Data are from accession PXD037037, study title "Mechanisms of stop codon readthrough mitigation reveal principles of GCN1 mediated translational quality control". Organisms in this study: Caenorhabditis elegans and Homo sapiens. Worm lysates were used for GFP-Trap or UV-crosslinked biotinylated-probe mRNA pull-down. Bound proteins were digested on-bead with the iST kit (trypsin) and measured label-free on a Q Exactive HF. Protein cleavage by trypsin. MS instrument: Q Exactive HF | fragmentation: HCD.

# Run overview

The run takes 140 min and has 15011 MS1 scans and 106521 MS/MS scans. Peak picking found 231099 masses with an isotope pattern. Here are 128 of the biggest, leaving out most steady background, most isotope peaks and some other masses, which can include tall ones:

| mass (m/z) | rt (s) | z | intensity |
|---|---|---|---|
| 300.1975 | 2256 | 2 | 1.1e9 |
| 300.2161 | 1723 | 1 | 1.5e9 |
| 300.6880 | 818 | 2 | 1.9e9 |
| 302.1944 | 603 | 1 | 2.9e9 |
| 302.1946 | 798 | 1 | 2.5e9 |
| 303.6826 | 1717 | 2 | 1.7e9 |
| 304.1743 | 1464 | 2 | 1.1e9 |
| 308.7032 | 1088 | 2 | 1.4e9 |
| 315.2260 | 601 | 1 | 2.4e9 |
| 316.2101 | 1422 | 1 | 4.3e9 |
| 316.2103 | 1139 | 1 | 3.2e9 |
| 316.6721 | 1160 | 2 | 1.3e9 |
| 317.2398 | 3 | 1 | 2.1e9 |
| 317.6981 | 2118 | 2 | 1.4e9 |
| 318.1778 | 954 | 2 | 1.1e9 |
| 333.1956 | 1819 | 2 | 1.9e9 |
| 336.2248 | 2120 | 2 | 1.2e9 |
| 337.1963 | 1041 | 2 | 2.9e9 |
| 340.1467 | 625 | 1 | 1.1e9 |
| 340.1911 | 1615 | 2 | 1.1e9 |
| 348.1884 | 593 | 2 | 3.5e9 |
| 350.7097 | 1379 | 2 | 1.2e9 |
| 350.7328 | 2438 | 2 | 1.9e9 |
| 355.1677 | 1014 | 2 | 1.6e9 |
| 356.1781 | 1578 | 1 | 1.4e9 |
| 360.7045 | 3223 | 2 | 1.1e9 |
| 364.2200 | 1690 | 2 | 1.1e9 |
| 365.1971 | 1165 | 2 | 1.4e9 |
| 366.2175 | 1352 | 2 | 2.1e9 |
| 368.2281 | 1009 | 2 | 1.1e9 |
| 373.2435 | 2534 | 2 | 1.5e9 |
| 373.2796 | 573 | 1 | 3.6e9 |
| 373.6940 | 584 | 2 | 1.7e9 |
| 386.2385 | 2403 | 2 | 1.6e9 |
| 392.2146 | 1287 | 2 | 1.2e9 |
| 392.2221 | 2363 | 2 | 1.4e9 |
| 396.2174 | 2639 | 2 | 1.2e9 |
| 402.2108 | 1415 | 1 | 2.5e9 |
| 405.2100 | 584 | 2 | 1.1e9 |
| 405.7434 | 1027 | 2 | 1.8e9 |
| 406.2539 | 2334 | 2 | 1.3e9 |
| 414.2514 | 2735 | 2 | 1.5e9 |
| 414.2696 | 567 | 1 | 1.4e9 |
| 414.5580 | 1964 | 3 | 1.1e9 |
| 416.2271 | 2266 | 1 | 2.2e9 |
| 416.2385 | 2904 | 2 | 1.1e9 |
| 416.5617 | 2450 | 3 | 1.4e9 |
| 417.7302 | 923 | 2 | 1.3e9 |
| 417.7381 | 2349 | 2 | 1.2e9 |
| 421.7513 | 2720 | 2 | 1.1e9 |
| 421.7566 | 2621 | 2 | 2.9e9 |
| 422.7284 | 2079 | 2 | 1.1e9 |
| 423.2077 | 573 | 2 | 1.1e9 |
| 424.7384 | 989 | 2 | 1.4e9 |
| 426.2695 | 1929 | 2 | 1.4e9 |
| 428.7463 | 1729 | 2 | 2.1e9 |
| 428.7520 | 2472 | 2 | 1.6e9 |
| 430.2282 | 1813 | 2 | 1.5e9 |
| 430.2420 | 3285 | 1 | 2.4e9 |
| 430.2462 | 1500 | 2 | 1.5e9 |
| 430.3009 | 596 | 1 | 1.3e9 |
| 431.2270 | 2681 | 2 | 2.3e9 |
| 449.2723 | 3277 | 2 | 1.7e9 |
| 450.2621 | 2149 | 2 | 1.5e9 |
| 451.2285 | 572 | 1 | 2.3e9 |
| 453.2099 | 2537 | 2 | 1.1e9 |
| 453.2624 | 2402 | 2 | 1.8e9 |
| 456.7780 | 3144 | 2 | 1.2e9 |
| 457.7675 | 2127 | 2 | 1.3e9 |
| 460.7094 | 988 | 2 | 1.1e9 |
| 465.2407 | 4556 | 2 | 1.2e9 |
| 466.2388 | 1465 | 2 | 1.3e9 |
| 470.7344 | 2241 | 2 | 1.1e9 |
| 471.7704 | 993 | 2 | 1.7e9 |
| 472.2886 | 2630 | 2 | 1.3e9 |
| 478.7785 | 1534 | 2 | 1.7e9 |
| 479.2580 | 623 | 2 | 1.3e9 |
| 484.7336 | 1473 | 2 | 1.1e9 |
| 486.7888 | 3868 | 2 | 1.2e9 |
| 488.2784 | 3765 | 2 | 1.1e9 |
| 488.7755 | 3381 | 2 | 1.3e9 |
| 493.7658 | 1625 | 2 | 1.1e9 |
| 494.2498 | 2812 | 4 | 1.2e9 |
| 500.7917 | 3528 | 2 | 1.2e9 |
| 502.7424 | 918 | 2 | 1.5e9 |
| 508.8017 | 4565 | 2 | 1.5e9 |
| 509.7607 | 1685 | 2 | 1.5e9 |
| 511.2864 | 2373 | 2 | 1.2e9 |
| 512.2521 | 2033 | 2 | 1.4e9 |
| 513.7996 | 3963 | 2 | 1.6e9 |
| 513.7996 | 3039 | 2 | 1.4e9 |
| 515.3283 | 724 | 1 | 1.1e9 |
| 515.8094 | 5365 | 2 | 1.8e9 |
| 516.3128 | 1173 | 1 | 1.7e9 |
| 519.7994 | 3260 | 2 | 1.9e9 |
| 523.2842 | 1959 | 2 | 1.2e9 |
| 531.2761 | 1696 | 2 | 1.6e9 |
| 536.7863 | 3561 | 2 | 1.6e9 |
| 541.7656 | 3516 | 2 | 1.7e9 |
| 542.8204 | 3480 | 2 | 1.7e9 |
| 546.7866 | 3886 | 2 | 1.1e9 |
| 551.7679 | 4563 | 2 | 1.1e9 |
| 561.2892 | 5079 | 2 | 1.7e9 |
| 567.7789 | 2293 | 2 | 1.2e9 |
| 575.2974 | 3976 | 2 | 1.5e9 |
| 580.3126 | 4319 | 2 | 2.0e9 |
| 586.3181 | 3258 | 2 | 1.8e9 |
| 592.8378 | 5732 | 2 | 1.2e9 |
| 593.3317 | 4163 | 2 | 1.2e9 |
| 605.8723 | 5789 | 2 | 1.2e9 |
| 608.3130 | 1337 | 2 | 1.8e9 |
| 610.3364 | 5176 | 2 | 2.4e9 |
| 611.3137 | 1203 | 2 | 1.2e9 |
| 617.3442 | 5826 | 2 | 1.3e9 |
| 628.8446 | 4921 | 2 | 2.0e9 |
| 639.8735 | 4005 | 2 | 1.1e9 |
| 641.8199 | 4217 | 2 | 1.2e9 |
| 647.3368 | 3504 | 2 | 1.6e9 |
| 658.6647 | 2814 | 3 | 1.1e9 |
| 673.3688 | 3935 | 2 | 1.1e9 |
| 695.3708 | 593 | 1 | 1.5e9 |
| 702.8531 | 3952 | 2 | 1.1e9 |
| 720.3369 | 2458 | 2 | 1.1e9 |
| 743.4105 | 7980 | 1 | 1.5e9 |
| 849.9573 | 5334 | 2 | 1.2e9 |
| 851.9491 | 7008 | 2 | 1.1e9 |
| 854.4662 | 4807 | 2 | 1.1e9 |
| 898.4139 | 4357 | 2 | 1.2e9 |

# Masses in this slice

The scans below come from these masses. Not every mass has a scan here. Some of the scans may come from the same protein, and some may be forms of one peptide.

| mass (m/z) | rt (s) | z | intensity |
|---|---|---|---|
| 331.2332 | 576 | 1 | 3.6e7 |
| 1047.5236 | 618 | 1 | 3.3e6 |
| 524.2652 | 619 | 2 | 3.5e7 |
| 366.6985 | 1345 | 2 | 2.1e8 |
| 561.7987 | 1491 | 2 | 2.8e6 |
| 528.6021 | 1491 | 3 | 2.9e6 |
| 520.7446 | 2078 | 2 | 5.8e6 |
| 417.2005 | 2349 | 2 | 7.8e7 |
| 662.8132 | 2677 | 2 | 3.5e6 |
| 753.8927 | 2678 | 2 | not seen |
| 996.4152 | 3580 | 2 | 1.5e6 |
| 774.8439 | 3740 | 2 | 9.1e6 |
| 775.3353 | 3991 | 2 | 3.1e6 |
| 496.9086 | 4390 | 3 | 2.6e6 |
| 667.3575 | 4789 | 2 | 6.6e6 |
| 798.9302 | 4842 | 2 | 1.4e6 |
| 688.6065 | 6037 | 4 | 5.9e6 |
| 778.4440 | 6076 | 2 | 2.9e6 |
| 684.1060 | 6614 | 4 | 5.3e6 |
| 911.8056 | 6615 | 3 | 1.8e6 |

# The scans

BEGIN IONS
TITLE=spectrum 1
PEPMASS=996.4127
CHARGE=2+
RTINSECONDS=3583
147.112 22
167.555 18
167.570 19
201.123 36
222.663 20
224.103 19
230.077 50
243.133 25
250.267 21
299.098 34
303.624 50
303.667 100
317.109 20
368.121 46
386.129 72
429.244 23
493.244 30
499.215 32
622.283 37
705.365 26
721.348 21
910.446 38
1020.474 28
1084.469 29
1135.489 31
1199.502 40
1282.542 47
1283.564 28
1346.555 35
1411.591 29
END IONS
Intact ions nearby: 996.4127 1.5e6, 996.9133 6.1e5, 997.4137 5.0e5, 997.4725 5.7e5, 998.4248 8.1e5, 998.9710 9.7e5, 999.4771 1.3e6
Putative peptide: DNSSLEFDSEM[+15.9949]VEM[+15.9949]AQK - confident, 99%
Identified fragments: 147.112 y1; 201.123 internal SL; 230.077 b2; 243.133 internal LE; 299.098 b3-H2O; 317.109 b3; 386.129 b4-H2O; 429.244 y4-CH4SO; 493.244 y4; 499.215 y8^2; 622.283 y5; 721.348 y6; 1084.469 y9; 1135.489 y10-CH4SO; 1199.502 y10; 1346.555 y11

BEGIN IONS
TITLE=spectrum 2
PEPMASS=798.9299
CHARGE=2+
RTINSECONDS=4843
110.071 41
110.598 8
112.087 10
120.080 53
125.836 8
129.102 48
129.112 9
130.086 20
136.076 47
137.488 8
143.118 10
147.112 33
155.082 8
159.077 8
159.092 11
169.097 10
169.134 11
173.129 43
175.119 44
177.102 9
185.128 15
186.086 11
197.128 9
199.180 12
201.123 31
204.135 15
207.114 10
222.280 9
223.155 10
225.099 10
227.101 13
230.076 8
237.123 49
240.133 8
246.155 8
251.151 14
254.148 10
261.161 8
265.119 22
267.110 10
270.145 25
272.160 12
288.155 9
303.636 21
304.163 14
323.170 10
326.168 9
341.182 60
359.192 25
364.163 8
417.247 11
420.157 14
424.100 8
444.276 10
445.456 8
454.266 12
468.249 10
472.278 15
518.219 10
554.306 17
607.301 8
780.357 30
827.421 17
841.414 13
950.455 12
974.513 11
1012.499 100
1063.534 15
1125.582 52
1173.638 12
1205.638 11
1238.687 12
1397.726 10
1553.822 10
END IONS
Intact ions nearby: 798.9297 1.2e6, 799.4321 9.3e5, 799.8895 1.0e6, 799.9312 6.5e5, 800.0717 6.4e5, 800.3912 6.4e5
Putative peptide: SLSALIGQC[+57.0215]IHIER - confident, 99%
Identified fragments: 110.071 H immonium; 112.087 R-NH3 immonium; 173.129 a2; 175.119 y1; 201.123 b2; 254.148 internal LSA-H2O; 270.145 b3-H2O; 272.160 internal LSA; 288.155 b3; 304.163 y2; 341.182 b4-H2O; 359.192 b4; 417.247 y3; 454.266 b5-H2O; 472.278 b5; 554.306 y4; 827.421 y6; 1012.499 y8; 1125.582 y9; 1238.687 y10

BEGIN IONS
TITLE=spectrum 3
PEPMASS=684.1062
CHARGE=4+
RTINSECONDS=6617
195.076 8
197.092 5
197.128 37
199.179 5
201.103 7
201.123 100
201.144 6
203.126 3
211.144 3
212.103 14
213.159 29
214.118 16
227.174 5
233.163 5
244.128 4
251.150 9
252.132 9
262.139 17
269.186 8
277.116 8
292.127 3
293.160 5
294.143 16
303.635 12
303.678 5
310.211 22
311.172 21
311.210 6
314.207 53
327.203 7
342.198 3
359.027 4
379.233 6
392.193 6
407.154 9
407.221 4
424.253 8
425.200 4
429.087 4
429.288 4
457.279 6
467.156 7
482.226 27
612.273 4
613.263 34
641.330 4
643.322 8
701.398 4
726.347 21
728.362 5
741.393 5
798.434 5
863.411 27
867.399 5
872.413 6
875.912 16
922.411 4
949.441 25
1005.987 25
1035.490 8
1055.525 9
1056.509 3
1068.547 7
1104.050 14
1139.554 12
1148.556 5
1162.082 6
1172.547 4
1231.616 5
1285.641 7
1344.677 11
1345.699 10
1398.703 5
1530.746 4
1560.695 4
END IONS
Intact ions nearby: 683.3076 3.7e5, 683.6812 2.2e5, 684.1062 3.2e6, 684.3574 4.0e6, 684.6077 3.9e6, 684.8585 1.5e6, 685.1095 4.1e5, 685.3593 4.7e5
Putative peptide: SLLVNPVLFPNREDYIHLMGYDK - confident, 99%
Identified fragments: 197.128 internal PV; 199.179 internal LL-CO; 201.123 b2; 212.103 internal NP; 213.159 internal LV; 214.118 internal VN; 227.174 internal LL; 244.128 y2-H2O; 251.150 internal IH; 262.139 y2; 310.211 internal PVL; 311.172 internal VNP; 314.207 b3; 327.203 internal LVN; 424.253 internal LVNP; 425.200 y3; 457.279 internal PVLF; 467.156 internal MGYD; 482.226 y4; 612.273 internal PNRED; 613.263 y5; 726.347 y6; 863.411 y7; 867.399 y14-NH3^2; 875.912 y14^2; 949.441 y15^2; 1005.987 y16^2; 1055.525 y17^2; 1104.050 y18^2; 1139.554 y9; 1285.641 b22-NH3^2

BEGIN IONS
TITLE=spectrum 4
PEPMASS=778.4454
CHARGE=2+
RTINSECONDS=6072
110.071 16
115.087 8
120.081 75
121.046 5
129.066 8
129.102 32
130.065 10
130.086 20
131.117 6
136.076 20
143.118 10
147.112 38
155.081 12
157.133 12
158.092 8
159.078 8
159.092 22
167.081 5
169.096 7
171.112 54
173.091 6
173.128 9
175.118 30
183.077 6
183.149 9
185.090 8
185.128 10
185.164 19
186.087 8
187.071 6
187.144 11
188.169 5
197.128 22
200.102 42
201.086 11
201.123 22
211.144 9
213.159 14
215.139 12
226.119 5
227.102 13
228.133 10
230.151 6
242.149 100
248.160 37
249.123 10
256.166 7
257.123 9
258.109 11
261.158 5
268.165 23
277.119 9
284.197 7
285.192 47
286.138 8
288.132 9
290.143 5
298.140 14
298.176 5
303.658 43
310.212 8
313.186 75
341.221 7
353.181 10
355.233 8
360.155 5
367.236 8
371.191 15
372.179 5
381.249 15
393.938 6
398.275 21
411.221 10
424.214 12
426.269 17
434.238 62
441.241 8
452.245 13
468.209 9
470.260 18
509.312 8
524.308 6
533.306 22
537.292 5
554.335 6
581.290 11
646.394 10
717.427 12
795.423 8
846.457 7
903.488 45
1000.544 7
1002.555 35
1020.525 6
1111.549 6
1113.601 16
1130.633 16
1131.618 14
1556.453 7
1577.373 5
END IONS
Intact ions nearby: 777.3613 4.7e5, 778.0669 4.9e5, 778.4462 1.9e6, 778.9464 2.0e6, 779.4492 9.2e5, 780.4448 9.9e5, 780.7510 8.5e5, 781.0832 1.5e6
Putative peptide: LGAALQVGEALVWTK - confident, 99%
Identified fragments: 129.102 y1-H2O; 130.086 y1-NH3; 143.118 a2; 147.112 y1; 159.092 W immonium; 171.112 b2; 200.102 internal GAA; 230.151 y2-H2O; 242.149 b3; 248.160 y2; 256.166 internal AAL; 258.109 internal GEA; 284.197 internal ALV; 285.192 a4; 286.138 internal VGE; 313.186 b4; 371.191 internal GEAL; 398.275 a5; 426.269 b5; 434.238 y3; 452.245 y8^2; 533.306 y4; 554.335 b6; 646.394 y5; 717.427 y6; 903.488 y8; 1002.555 y9; 1113.601 y10-NH3

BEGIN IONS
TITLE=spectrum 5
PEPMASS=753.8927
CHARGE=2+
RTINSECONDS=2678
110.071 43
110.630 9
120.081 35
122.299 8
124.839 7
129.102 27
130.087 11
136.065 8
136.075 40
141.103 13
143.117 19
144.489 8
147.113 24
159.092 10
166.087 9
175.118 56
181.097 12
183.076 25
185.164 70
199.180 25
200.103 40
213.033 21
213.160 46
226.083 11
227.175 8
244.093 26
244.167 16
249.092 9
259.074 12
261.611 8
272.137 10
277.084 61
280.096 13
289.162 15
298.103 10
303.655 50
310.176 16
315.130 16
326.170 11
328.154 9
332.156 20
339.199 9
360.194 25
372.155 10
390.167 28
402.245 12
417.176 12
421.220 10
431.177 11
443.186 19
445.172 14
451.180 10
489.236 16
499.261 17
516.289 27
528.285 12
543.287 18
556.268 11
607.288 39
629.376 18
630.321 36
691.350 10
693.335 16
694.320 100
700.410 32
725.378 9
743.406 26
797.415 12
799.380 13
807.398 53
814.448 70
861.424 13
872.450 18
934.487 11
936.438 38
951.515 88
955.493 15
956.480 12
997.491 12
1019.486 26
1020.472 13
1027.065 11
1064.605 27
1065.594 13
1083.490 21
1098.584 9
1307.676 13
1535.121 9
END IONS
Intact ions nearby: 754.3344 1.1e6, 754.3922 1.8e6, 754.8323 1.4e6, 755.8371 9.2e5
Putative peptide: AQDQLHNALNLNR - confident, 99%
Identified fragments: 110.071 H immonium; 175.118 y1; 183.076 b2-NH3; 200.103 b2; 272.137 y2-NH3; 289.162 y2; 298.103 b3-NH3; 315.130 b3; 402.245 y3; 443.186 b4; 499.261 y4-NH3; 516.289 y4; 556.268 b5; 629.376 y5; 693.335 b6; 700.410 y6; 797.415 y7-NH3; 814.448 y7; 934.487 y8-NH3; 951.515 y8; 1064.605 y9; 1307.676 y11

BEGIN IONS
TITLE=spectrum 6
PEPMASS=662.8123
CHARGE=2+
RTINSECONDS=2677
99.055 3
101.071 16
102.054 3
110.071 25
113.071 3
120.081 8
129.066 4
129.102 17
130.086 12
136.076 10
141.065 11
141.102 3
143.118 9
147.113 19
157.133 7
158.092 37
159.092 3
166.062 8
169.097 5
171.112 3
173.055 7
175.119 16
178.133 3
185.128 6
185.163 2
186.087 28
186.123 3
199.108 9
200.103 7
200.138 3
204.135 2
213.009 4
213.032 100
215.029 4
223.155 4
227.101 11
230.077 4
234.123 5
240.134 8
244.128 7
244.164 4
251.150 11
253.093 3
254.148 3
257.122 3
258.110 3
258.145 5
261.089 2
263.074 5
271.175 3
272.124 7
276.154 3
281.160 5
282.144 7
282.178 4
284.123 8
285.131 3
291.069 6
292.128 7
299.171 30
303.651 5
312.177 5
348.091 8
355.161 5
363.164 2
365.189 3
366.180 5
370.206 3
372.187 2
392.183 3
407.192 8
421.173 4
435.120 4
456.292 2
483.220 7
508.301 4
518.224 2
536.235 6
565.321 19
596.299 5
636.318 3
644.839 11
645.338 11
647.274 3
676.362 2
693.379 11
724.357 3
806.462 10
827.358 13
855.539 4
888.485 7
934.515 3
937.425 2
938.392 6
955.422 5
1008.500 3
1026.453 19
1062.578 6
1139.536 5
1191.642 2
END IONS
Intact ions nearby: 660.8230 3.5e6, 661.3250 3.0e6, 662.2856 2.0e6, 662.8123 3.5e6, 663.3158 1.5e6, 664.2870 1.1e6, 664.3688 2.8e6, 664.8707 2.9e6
Putative peptide: NALAQYQEMEK - confident, 99%
Identified fragments: 101.071 Q immonium; 102.054 E immonium; 129.102 y1-H2O; 130.086 y1-NH3; 136.076 Y immonium; 147.113 y1; 158.092 a2; 186.087 b2; 258.145 y2-H2O; 271.175 a3; 276.154 y2; 281.160 b3-H2O; 282.144 b3-NH3; 299.171 b3; 363.164 internal AQY; 370.206 b4; 407.192 y3; 421.173 internal YQE; 518.224 y4-H2O; 536.235 y4; 647.274 y5-NH3; 827.358 y6; 938.392 y7-NH3; 955.422 y7; 1026.453 y8; 1139.536 y9

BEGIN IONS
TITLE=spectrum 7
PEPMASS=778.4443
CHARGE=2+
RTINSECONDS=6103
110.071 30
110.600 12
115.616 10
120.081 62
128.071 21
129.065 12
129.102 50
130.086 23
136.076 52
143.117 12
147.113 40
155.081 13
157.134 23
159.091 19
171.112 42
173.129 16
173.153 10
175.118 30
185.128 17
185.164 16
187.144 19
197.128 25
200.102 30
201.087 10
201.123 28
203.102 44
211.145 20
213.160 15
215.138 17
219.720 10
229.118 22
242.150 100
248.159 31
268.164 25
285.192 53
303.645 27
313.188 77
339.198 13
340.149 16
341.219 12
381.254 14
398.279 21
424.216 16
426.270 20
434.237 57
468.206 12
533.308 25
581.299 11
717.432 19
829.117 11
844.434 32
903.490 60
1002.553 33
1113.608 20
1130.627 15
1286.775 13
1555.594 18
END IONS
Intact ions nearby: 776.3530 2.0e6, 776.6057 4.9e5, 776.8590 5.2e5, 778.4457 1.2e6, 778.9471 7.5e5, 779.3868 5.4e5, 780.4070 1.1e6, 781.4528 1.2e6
Same precursor as scan 4. Shared peaks include that scan's b5, y1, y2, y3, y4, y6, y8 and y9.
Putative peptide: LGAALQVGEALVWTK - confident, 99%
Identified fragments: 129.102 y1-H2O; 130.086 y1-NH3; 143.117 a2; 147.113 y1; 159.091 W immonium; 171.112 b2; 200.102 internal GAA; 242.150 b3; 248.159 y2; 285.192 a4; 313.188 b4; 341.219 internal LQV; 426.270 b5; 434.237 y3; 533.308 y4; 717.432 y6; 903.490 y8; 1002.553 y9; 1113.608 y10-NH3; 1130.627 y10

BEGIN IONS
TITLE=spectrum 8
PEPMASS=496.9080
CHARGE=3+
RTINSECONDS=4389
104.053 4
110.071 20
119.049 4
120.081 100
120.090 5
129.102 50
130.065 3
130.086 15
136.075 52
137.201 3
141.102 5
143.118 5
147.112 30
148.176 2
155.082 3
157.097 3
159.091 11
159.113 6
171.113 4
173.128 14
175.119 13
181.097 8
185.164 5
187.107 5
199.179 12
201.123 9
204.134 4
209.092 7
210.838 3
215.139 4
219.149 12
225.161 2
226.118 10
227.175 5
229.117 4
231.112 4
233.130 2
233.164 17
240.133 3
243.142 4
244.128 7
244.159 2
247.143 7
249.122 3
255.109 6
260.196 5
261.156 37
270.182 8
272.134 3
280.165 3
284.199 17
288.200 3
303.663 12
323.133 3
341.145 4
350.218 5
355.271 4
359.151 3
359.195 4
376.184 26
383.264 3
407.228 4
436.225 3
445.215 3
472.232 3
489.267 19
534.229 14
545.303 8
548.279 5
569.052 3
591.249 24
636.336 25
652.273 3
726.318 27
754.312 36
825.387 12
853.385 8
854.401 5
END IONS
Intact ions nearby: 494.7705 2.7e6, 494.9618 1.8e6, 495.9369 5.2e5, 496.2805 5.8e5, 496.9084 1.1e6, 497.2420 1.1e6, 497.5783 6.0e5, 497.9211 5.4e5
Putative peptide: DRFDGYVFLDNK - confident, 99%
Identified fragments: 120.081 F immonium; 129.102 y1-H2O; 130.086 y1-NH3; 136.075 Y immonium; 147.112 y1; 201.123 internal LD-CO; 219.149 internal VF-CO; 229.117 internal LD; 244.128 y2-NH3; 247.143 internal VF; 255.109 b2-NH3; 261.156 y2; 272.134 b2; 359.151 y3-NH3; 359.195 y6-H2O^2; 376.184 y3; 472.232 y4-NH3; 489.267 y4; 534.229 b4; 591.249 b5; 636.336 y5; 726.318 a6; 754.312 b6; 825.387 a7; 853.385 b7

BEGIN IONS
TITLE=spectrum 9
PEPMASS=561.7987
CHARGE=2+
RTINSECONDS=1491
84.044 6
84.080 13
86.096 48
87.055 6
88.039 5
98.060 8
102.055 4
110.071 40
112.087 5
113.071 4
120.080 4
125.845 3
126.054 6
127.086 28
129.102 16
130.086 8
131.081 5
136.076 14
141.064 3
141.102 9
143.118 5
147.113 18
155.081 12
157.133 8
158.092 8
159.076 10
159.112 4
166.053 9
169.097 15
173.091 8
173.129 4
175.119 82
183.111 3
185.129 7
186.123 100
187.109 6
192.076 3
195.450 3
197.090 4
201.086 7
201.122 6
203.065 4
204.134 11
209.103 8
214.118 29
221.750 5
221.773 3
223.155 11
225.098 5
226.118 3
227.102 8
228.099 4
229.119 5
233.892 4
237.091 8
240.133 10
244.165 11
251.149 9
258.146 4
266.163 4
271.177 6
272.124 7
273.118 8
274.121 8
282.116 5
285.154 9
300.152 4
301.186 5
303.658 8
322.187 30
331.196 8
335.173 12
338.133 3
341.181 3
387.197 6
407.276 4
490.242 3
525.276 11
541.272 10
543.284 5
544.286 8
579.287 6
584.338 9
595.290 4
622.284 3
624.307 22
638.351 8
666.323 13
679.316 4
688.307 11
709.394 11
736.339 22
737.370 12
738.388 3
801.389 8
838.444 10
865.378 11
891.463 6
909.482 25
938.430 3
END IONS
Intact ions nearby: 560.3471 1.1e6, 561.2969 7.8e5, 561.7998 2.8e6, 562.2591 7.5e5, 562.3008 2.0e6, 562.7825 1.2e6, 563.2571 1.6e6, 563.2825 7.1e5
Putative peptide: NVAEALGHSPK - confident, 99%
Identified fragments: 84.044 E-H2O immonium; 84.080 K-NH3 immonium; 86.096 L/I immonium; 87.055 a1; 102.055 E immonium; 110.071 H immonium; 129.102 y1-H2O; 130.086 y1-NH3; 147.113 y1; 186.123 a2; 197.090 b2-NH3; 214.118 b2; 244.165 y2; 272.124 internal AEA; 282.116 internal GHS; 285.154 b3; 300.152 internal VAE; 331.196 y3; 525.276 y5; 638.351 y6; 709.394 y7; 838.444 y8; 891.463 y9-H2O; 909.482 y9

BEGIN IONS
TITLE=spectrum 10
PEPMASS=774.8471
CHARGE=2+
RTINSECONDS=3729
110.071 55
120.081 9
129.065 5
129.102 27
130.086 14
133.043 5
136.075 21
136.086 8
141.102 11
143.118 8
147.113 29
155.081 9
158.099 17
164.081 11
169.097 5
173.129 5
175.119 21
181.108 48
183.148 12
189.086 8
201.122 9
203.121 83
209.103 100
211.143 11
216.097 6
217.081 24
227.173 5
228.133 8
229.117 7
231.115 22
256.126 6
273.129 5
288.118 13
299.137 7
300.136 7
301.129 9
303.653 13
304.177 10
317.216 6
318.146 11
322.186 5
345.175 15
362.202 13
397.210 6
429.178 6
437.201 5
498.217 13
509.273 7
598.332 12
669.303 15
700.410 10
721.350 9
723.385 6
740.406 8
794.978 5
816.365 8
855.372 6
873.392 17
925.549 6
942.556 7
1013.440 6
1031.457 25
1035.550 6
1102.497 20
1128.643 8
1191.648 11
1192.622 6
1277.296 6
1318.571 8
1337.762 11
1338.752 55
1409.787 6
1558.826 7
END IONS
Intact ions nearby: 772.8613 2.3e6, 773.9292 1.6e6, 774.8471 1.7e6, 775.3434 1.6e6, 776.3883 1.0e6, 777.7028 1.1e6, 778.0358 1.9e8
Putative peptide: MVSEAGTGFC[+57.0215]FNTK - confident, 99%
Identified fragments: 120.081 F immonium; 129.102 y1-H2O; 130.086 y1-NH3; 133.043 C(cam) immonium; 147.113 y1; 203.121 a2; 216.097 internal GTG; 231.115 b2; 288.118 internal SEA; 300.136 b3-H2O; 318.146 b3; 345.175 y3-NH3; 362.202 y3; 429.178 b4-H2O; 437.201 y7^2; 509.273 y4; 669.303 y5; 816.365 y6; 855.372 y7-H2O; 873.392 y7; 1013.440 y9-H2O; 1031.457 y9; 1102.497 y10; 1318.571 y12

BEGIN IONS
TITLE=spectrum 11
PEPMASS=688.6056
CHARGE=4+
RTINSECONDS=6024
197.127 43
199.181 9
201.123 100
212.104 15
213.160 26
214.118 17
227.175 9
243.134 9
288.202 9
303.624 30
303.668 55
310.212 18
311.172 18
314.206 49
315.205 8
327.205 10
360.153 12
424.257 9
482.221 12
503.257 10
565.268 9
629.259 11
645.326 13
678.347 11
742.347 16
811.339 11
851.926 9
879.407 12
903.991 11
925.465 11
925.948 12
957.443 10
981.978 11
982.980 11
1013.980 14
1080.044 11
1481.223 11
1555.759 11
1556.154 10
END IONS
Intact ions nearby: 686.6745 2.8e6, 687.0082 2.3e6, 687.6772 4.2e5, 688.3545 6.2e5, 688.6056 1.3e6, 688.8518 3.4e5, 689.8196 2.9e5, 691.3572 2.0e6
Putative peptide: SLLVNPVLFPNREDYIHLM[+15.9949]GYDK selected as M+2 - fairly confident, 85%
Identified fragments: 201.123 b2; 310.212 internal PVL; 311.172 internal VNP; 314.206 b3; 424.257 internal LVNP; 482.221 y4; 629.259 y5; 678.347 y6-CH4SO; 742.347 y6; 879.407 y7; 957.443 y15^2; 1013.980 y16^2

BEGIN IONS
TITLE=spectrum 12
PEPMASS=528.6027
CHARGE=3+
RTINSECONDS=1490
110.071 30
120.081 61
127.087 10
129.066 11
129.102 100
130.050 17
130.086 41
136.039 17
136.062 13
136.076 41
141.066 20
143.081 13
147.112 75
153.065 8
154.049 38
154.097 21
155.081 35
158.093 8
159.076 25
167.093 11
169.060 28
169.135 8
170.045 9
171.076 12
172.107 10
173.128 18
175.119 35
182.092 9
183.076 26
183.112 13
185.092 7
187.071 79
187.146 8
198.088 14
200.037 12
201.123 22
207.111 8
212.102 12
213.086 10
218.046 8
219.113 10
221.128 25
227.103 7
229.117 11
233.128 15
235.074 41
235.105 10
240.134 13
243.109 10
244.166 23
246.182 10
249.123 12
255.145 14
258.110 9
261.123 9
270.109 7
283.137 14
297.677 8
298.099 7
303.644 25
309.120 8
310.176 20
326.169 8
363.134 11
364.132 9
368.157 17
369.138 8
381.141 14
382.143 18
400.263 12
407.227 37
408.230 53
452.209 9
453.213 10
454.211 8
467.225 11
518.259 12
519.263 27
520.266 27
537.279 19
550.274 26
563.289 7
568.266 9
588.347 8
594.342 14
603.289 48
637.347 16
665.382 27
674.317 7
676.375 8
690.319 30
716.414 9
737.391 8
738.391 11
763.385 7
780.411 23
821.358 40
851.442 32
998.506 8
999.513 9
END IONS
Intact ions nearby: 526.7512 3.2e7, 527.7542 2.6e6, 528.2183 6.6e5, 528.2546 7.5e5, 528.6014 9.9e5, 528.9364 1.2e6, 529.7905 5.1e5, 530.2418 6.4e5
Putative peptide: QAGEVTFADAH[+57.0215]RPK - fairly confident, 90%
Identified fragments: 110.071 H immonium; 120.081 F immonium; 129.102 y1-H2O; 130.086 y1-NH3; 147.112 y1; 172.107 a2; 182.092 b2-H2O; 183.076 b2-NH3; 244.166 y2; 258.110 internal AGE; 297.677 y4^2; 368.157 b4-H2O; 369.138 b4-NH3; 400.263 y3; 467.225 b5-H2O; 568.266 b6-H2O; 594.342 y4; 665.382 y5; 763.385 y6-NH3; 780.411 y6; 851.442 y7; 998.506 y8; 999.513 y8 iso1

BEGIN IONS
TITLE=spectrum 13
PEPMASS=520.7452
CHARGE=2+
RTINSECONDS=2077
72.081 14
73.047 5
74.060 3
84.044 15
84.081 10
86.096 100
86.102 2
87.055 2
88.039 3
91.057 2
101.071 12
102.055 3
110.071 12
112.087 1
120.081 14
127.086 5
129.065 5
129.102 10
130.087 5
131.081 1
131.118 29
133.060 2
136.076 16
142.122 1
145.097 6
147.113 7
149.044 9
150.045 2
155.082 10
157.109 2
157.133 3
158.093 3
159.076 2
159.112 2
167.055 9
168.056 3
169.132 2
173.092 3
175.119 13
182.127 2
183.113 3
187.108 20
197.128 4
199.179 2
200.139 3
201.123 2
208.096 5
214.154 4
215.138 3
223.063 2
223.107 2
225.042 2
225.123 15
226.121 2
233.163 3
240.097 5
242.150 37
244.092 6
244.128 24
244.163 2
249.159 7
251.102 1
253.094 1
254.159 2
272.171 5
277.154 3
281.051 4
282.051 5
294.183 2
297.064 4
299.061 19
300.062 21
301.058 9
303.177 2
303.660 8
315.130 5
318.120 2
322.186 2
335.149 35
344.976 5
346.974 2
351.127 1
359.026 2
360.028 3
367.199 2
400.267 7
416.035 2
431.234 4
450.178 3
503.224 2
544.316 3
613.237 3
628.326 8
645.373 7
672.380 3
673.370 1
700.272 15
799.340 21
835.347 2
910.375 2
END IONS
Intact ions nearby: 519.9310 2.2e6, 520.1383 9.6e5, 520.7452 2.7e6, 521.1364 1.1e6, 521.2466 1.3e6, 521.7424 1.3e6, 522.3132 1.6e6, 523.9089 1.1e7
Putative peptide: LQVSYDC[+57.0215]R - confident, 99%
Identified fragments: 72.081 V immonium; 84.044 Q-NH3 immonium; 86.096 L/I immonium; 88.039 D immonium; 101.071 Q immonium; 112.087 R-NH3 immonium; 136.076 Y immonium; 157.109 y1-H2O; 158.093 y1-NH3; 175.119 y1; 214.154 a2; 225.123 b2-NH3; 242.150 b2; 318.120 y2-NH3; 335.149 y2; 450.178 y3; 613.237 y4; 700.272 y5; 799.340 y6; 910.375 y7-NH3

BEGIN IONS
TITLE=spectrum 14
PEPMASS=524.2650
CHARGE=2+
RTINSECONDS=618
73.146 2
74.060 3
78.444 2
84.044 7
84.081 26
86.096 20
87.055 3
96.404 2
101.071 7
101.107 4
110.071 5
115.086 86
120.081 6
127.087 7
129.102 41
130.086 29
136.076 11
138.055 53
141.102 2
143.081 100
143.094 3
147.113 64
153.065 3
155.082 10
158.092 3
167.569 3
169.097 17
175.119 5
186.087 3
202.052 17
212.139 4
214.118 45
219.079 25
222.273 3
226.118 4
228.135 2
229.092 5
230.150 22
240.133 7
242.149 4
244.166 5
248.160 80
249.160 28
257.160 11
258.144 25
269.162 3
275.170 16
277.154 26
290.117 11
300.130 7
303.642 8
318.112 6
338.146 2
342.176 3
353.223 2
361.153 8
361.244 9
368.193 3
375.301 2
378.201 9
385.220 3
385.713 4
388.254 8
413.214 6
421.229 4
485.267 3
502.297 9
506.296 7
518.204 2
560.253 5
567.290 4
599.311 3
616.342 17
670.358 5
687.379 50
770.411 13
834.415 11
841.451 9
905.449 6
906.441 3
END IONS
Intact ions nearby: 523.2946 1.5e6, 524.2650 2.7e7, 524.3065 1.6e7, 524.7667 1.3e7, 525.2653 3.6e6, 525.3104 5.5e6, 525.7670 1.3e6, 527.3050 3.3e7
Putative peptide: AAAM[+15.9949]ANNLQK - confident, 99%
Identified fragments: 84.044 Q-NH3 immonium; 84.081 K-NH3 immonium; 86.096 L/I immonium; 87.055 N immonium; 101.071 Q immonium; 101.107 K immonium; 115.086 a2; 129.102 y1-H2O; 130.086 y1-NH3; 143.081 b2; 147.113 y1; 158.092 internal AN-CO; 186.087 internal AN; 214.118 b3; 219.079 internal AM[+15.9949]; 228.135 internal NL; 229.092 internal NN; 242.149 internal LQ; 257.160 y2-H2O; 258.144 y2-NH3; 275.170 y2; 290.117 internal AAM[+15.9949]; 300.130 internal ANN; 342.176 internal NNL; 361.153 b4; 368.193 b5-CH4SO; 388.254 y3; 413.214 internal ANNL; 485.267 y4-NH3; 502.297 y4; 599.311 y5-NH3; 616.342 y5; 670.358 y6-NH3; 687.379 y6; 770.411 y7-CH4SO; 834.415 y7; 841.451 y8-CH4SO; 905.449 y8

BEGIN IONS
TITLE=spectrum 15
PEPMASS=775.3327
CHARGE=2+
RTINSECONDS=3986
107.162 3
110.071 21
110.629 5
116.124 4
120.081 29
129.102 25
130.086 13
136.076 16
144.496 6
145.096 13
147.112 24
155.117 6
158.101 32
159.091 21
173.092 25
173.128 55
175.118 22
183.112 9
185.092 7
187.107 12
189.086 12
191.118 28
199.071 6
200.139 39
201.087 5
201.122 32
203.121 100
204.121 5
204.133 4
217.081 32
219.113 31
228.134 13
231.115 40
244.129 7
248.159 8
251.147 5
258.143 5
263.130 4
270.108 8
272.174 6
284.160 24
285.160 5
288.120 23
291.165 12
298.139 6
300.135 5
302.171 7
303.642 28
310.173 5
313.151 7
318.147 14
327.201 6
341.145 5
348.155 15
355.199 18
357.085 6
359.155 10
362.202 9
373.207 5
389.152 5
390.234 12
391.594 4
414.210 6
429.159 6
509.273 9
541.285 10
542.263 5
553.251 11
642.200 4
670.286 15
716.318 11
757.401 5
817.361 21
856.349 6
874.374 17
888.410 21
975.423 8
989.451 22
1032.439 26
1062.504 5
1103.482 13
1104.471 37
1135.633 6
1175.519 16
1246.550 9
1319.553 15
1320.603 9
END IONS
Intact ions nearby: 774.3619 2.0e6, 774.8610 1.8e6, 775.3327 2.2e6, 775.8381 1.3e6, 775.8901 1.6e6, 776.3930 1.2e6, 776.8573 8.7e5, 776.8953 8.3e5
Relative to scan 10, the neutral mass is about 0.97 Da heavier. Shared peaks include that scan's b2, b3 and y1. Moved by the same mass: scan 10's y5 to 670.286, y7 to 874.374, y9 to 1032.439, y10 to 1103.482, y12 to 1319.553.
Putative peptide: MVSEAGTGFC[+57.0215]FN[+0.9840]TK - tentative, 60%
Identified fragments: 120.081 F immonium; 129.102 y1-H2O; 130.086 y1-NH3; 147.112 y1; 203.121 a2; 231.115 b2; 248.159 y2; 270.108 internal SEA-H2O; 288.120 internal SEA; 300.135 b3-H2O; 318.147 b3; 359.155 internal EAGT; 670.286 y5; 817.361 y6; 874.374 y7; 975.423 y8; 1032.439 y9; 1103.482 y10; 1319.553 y12

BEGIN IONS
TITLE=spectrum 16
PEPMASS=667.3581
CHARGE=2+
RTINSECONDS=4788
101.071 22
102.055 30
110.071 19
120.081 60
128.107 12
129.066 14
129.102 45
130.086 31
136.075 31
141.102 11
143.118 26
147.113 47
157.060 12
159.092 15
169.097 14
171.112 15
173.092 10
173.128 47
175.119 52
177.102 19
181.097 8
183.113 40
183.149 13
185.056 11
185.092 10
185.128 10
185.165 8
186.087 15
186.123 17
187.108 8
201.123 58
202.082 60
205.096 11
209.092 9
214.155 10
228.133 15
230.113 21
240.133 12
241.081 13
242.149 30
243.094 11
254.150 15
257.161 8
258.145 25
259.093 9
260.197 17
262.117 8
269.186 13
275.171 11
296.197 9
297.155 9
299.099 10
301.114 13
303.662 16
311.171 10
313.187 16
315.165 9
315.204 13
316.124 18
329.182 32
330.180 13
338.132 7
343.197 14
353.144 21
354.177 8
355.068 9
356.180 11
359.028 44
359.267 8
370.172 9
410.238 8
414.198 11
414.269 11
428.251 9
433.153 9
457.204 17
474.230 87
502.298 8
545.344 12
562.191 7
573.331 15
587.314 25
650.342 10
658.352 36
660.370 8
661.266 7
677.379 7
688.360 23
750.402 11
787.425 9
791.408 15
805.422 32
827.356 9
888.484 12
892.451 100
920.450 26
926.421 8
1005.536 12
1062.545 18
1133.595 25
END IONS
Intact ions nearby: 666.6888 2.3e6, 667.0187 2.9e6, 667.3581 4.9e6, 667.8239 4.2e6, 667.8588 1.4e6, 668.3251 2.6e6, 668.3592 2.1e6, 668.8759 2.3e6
Putative peptide: VTAGISFAIPSDR - confident, 99%
Identified fragments: 120.081 F immonium; 173.128 a2; 175.119 y1; 183.113 b2-H2O; 201.123 b2; 230.113 internal TAG; 240.133 internal GIS-H2O; 242.149 internal AGI; 254.150 b3-H2O; 258.145 internal GIS; 311.171 b4-H2O; 329.182 b4; 343.197 internal TAGI; 457.204 y4-NH3; 474.230 y4; 587.314 y5; 658.352 y6; 805.422 y7; 892.451 y8; 1005.536 y9; 1133.595 y11
Probably co-isolated: SNNVEMDWVLK (2+), giving 147.113 y1; 202.082 b2; 260.197 y2; 316.124 b3; 359.267 y3; 545.344 y4; 660.370 y5; 791.408 y6; 920.450 y7

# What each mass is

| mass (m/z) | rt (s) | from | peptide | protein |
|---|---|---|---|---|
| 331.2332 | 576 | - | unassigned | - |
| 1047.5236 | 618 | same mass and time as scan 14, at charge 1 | AAAM[+15.9949]ANNLQK | RBM39 |
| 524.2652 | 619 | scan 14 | AAAM[+15.9949]ANNLQK | RBM39 |
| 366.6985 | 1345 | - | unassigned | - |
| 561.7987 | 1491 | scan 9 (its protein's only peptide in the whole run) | NVAEALGHSPK | IRF2BP1 (rests on one peptide) |
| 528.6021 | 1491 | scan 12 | QAGEVTFADAH[+57.0215]RPK | SRSF5 |
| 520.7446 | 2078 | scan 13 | LQVSYDC[+57.0215]R | PEG10 |
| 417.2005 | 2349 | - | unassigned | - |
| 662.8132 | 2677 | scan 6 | NALAQYQEMEK | BBS4 |
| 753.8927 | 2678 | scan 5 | AQDQLHNALNLNR | BBS4 |
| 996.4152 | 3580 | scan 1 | DNSSLEFDSEM[+15.9949]VEM[+15.9949]AQK | BBS4 |
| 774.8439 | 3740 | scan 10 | MVSEAGTGFC[+57.0215]FNTK | MRPL33 |
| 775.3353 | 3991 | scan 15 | MVSEAGTGFC[+57.0215]FN[+0.9840]TK (uncertain) | MRPL33, if the peptide is right |
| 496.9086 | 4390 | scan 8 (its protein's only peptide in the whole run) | DRFDGYVFLDNK | UPF3B (rests on one peptide) |
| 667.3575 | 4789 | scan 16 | VTAGISFAIPSDR | HTRA2 (or a close relative) |
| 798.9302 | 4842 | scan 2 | SLSALIGQC[+57.0215]IHIER | PEG10 |
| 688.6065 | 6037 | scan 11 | SLLVNPVLFPNREDYIHLM[+15.9949]GYDK selected as M+2 | TMEM70 |
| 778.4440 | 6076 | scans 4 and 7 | LGAALQVGEALVWTK | BBS4 |
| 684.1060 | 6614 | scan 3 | SLLVNPVLFPNREDYIHLMGYDK | TMEM70 |
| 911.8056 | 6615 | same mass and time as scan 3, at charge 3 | SLLVNPVLFPNREDYIHLMGYDK | TMEM70 |

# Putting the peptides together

- Scans 1, 4, 5, 6 and 7: 4 peptides of BBSome complex member BBS4 (BBS4, Q96RK4, Homo sapiens). These scans cover residues 154-166, 390-400 and 407-438 of its 519 residues.
- Scans 2 and 13: 2 peptides of Retrotransposon-derived protein PEG10 (PEG10, Q86TG7, Homo sapiens). These scans cover residues 226-239 and 591-598 of its 708 residues.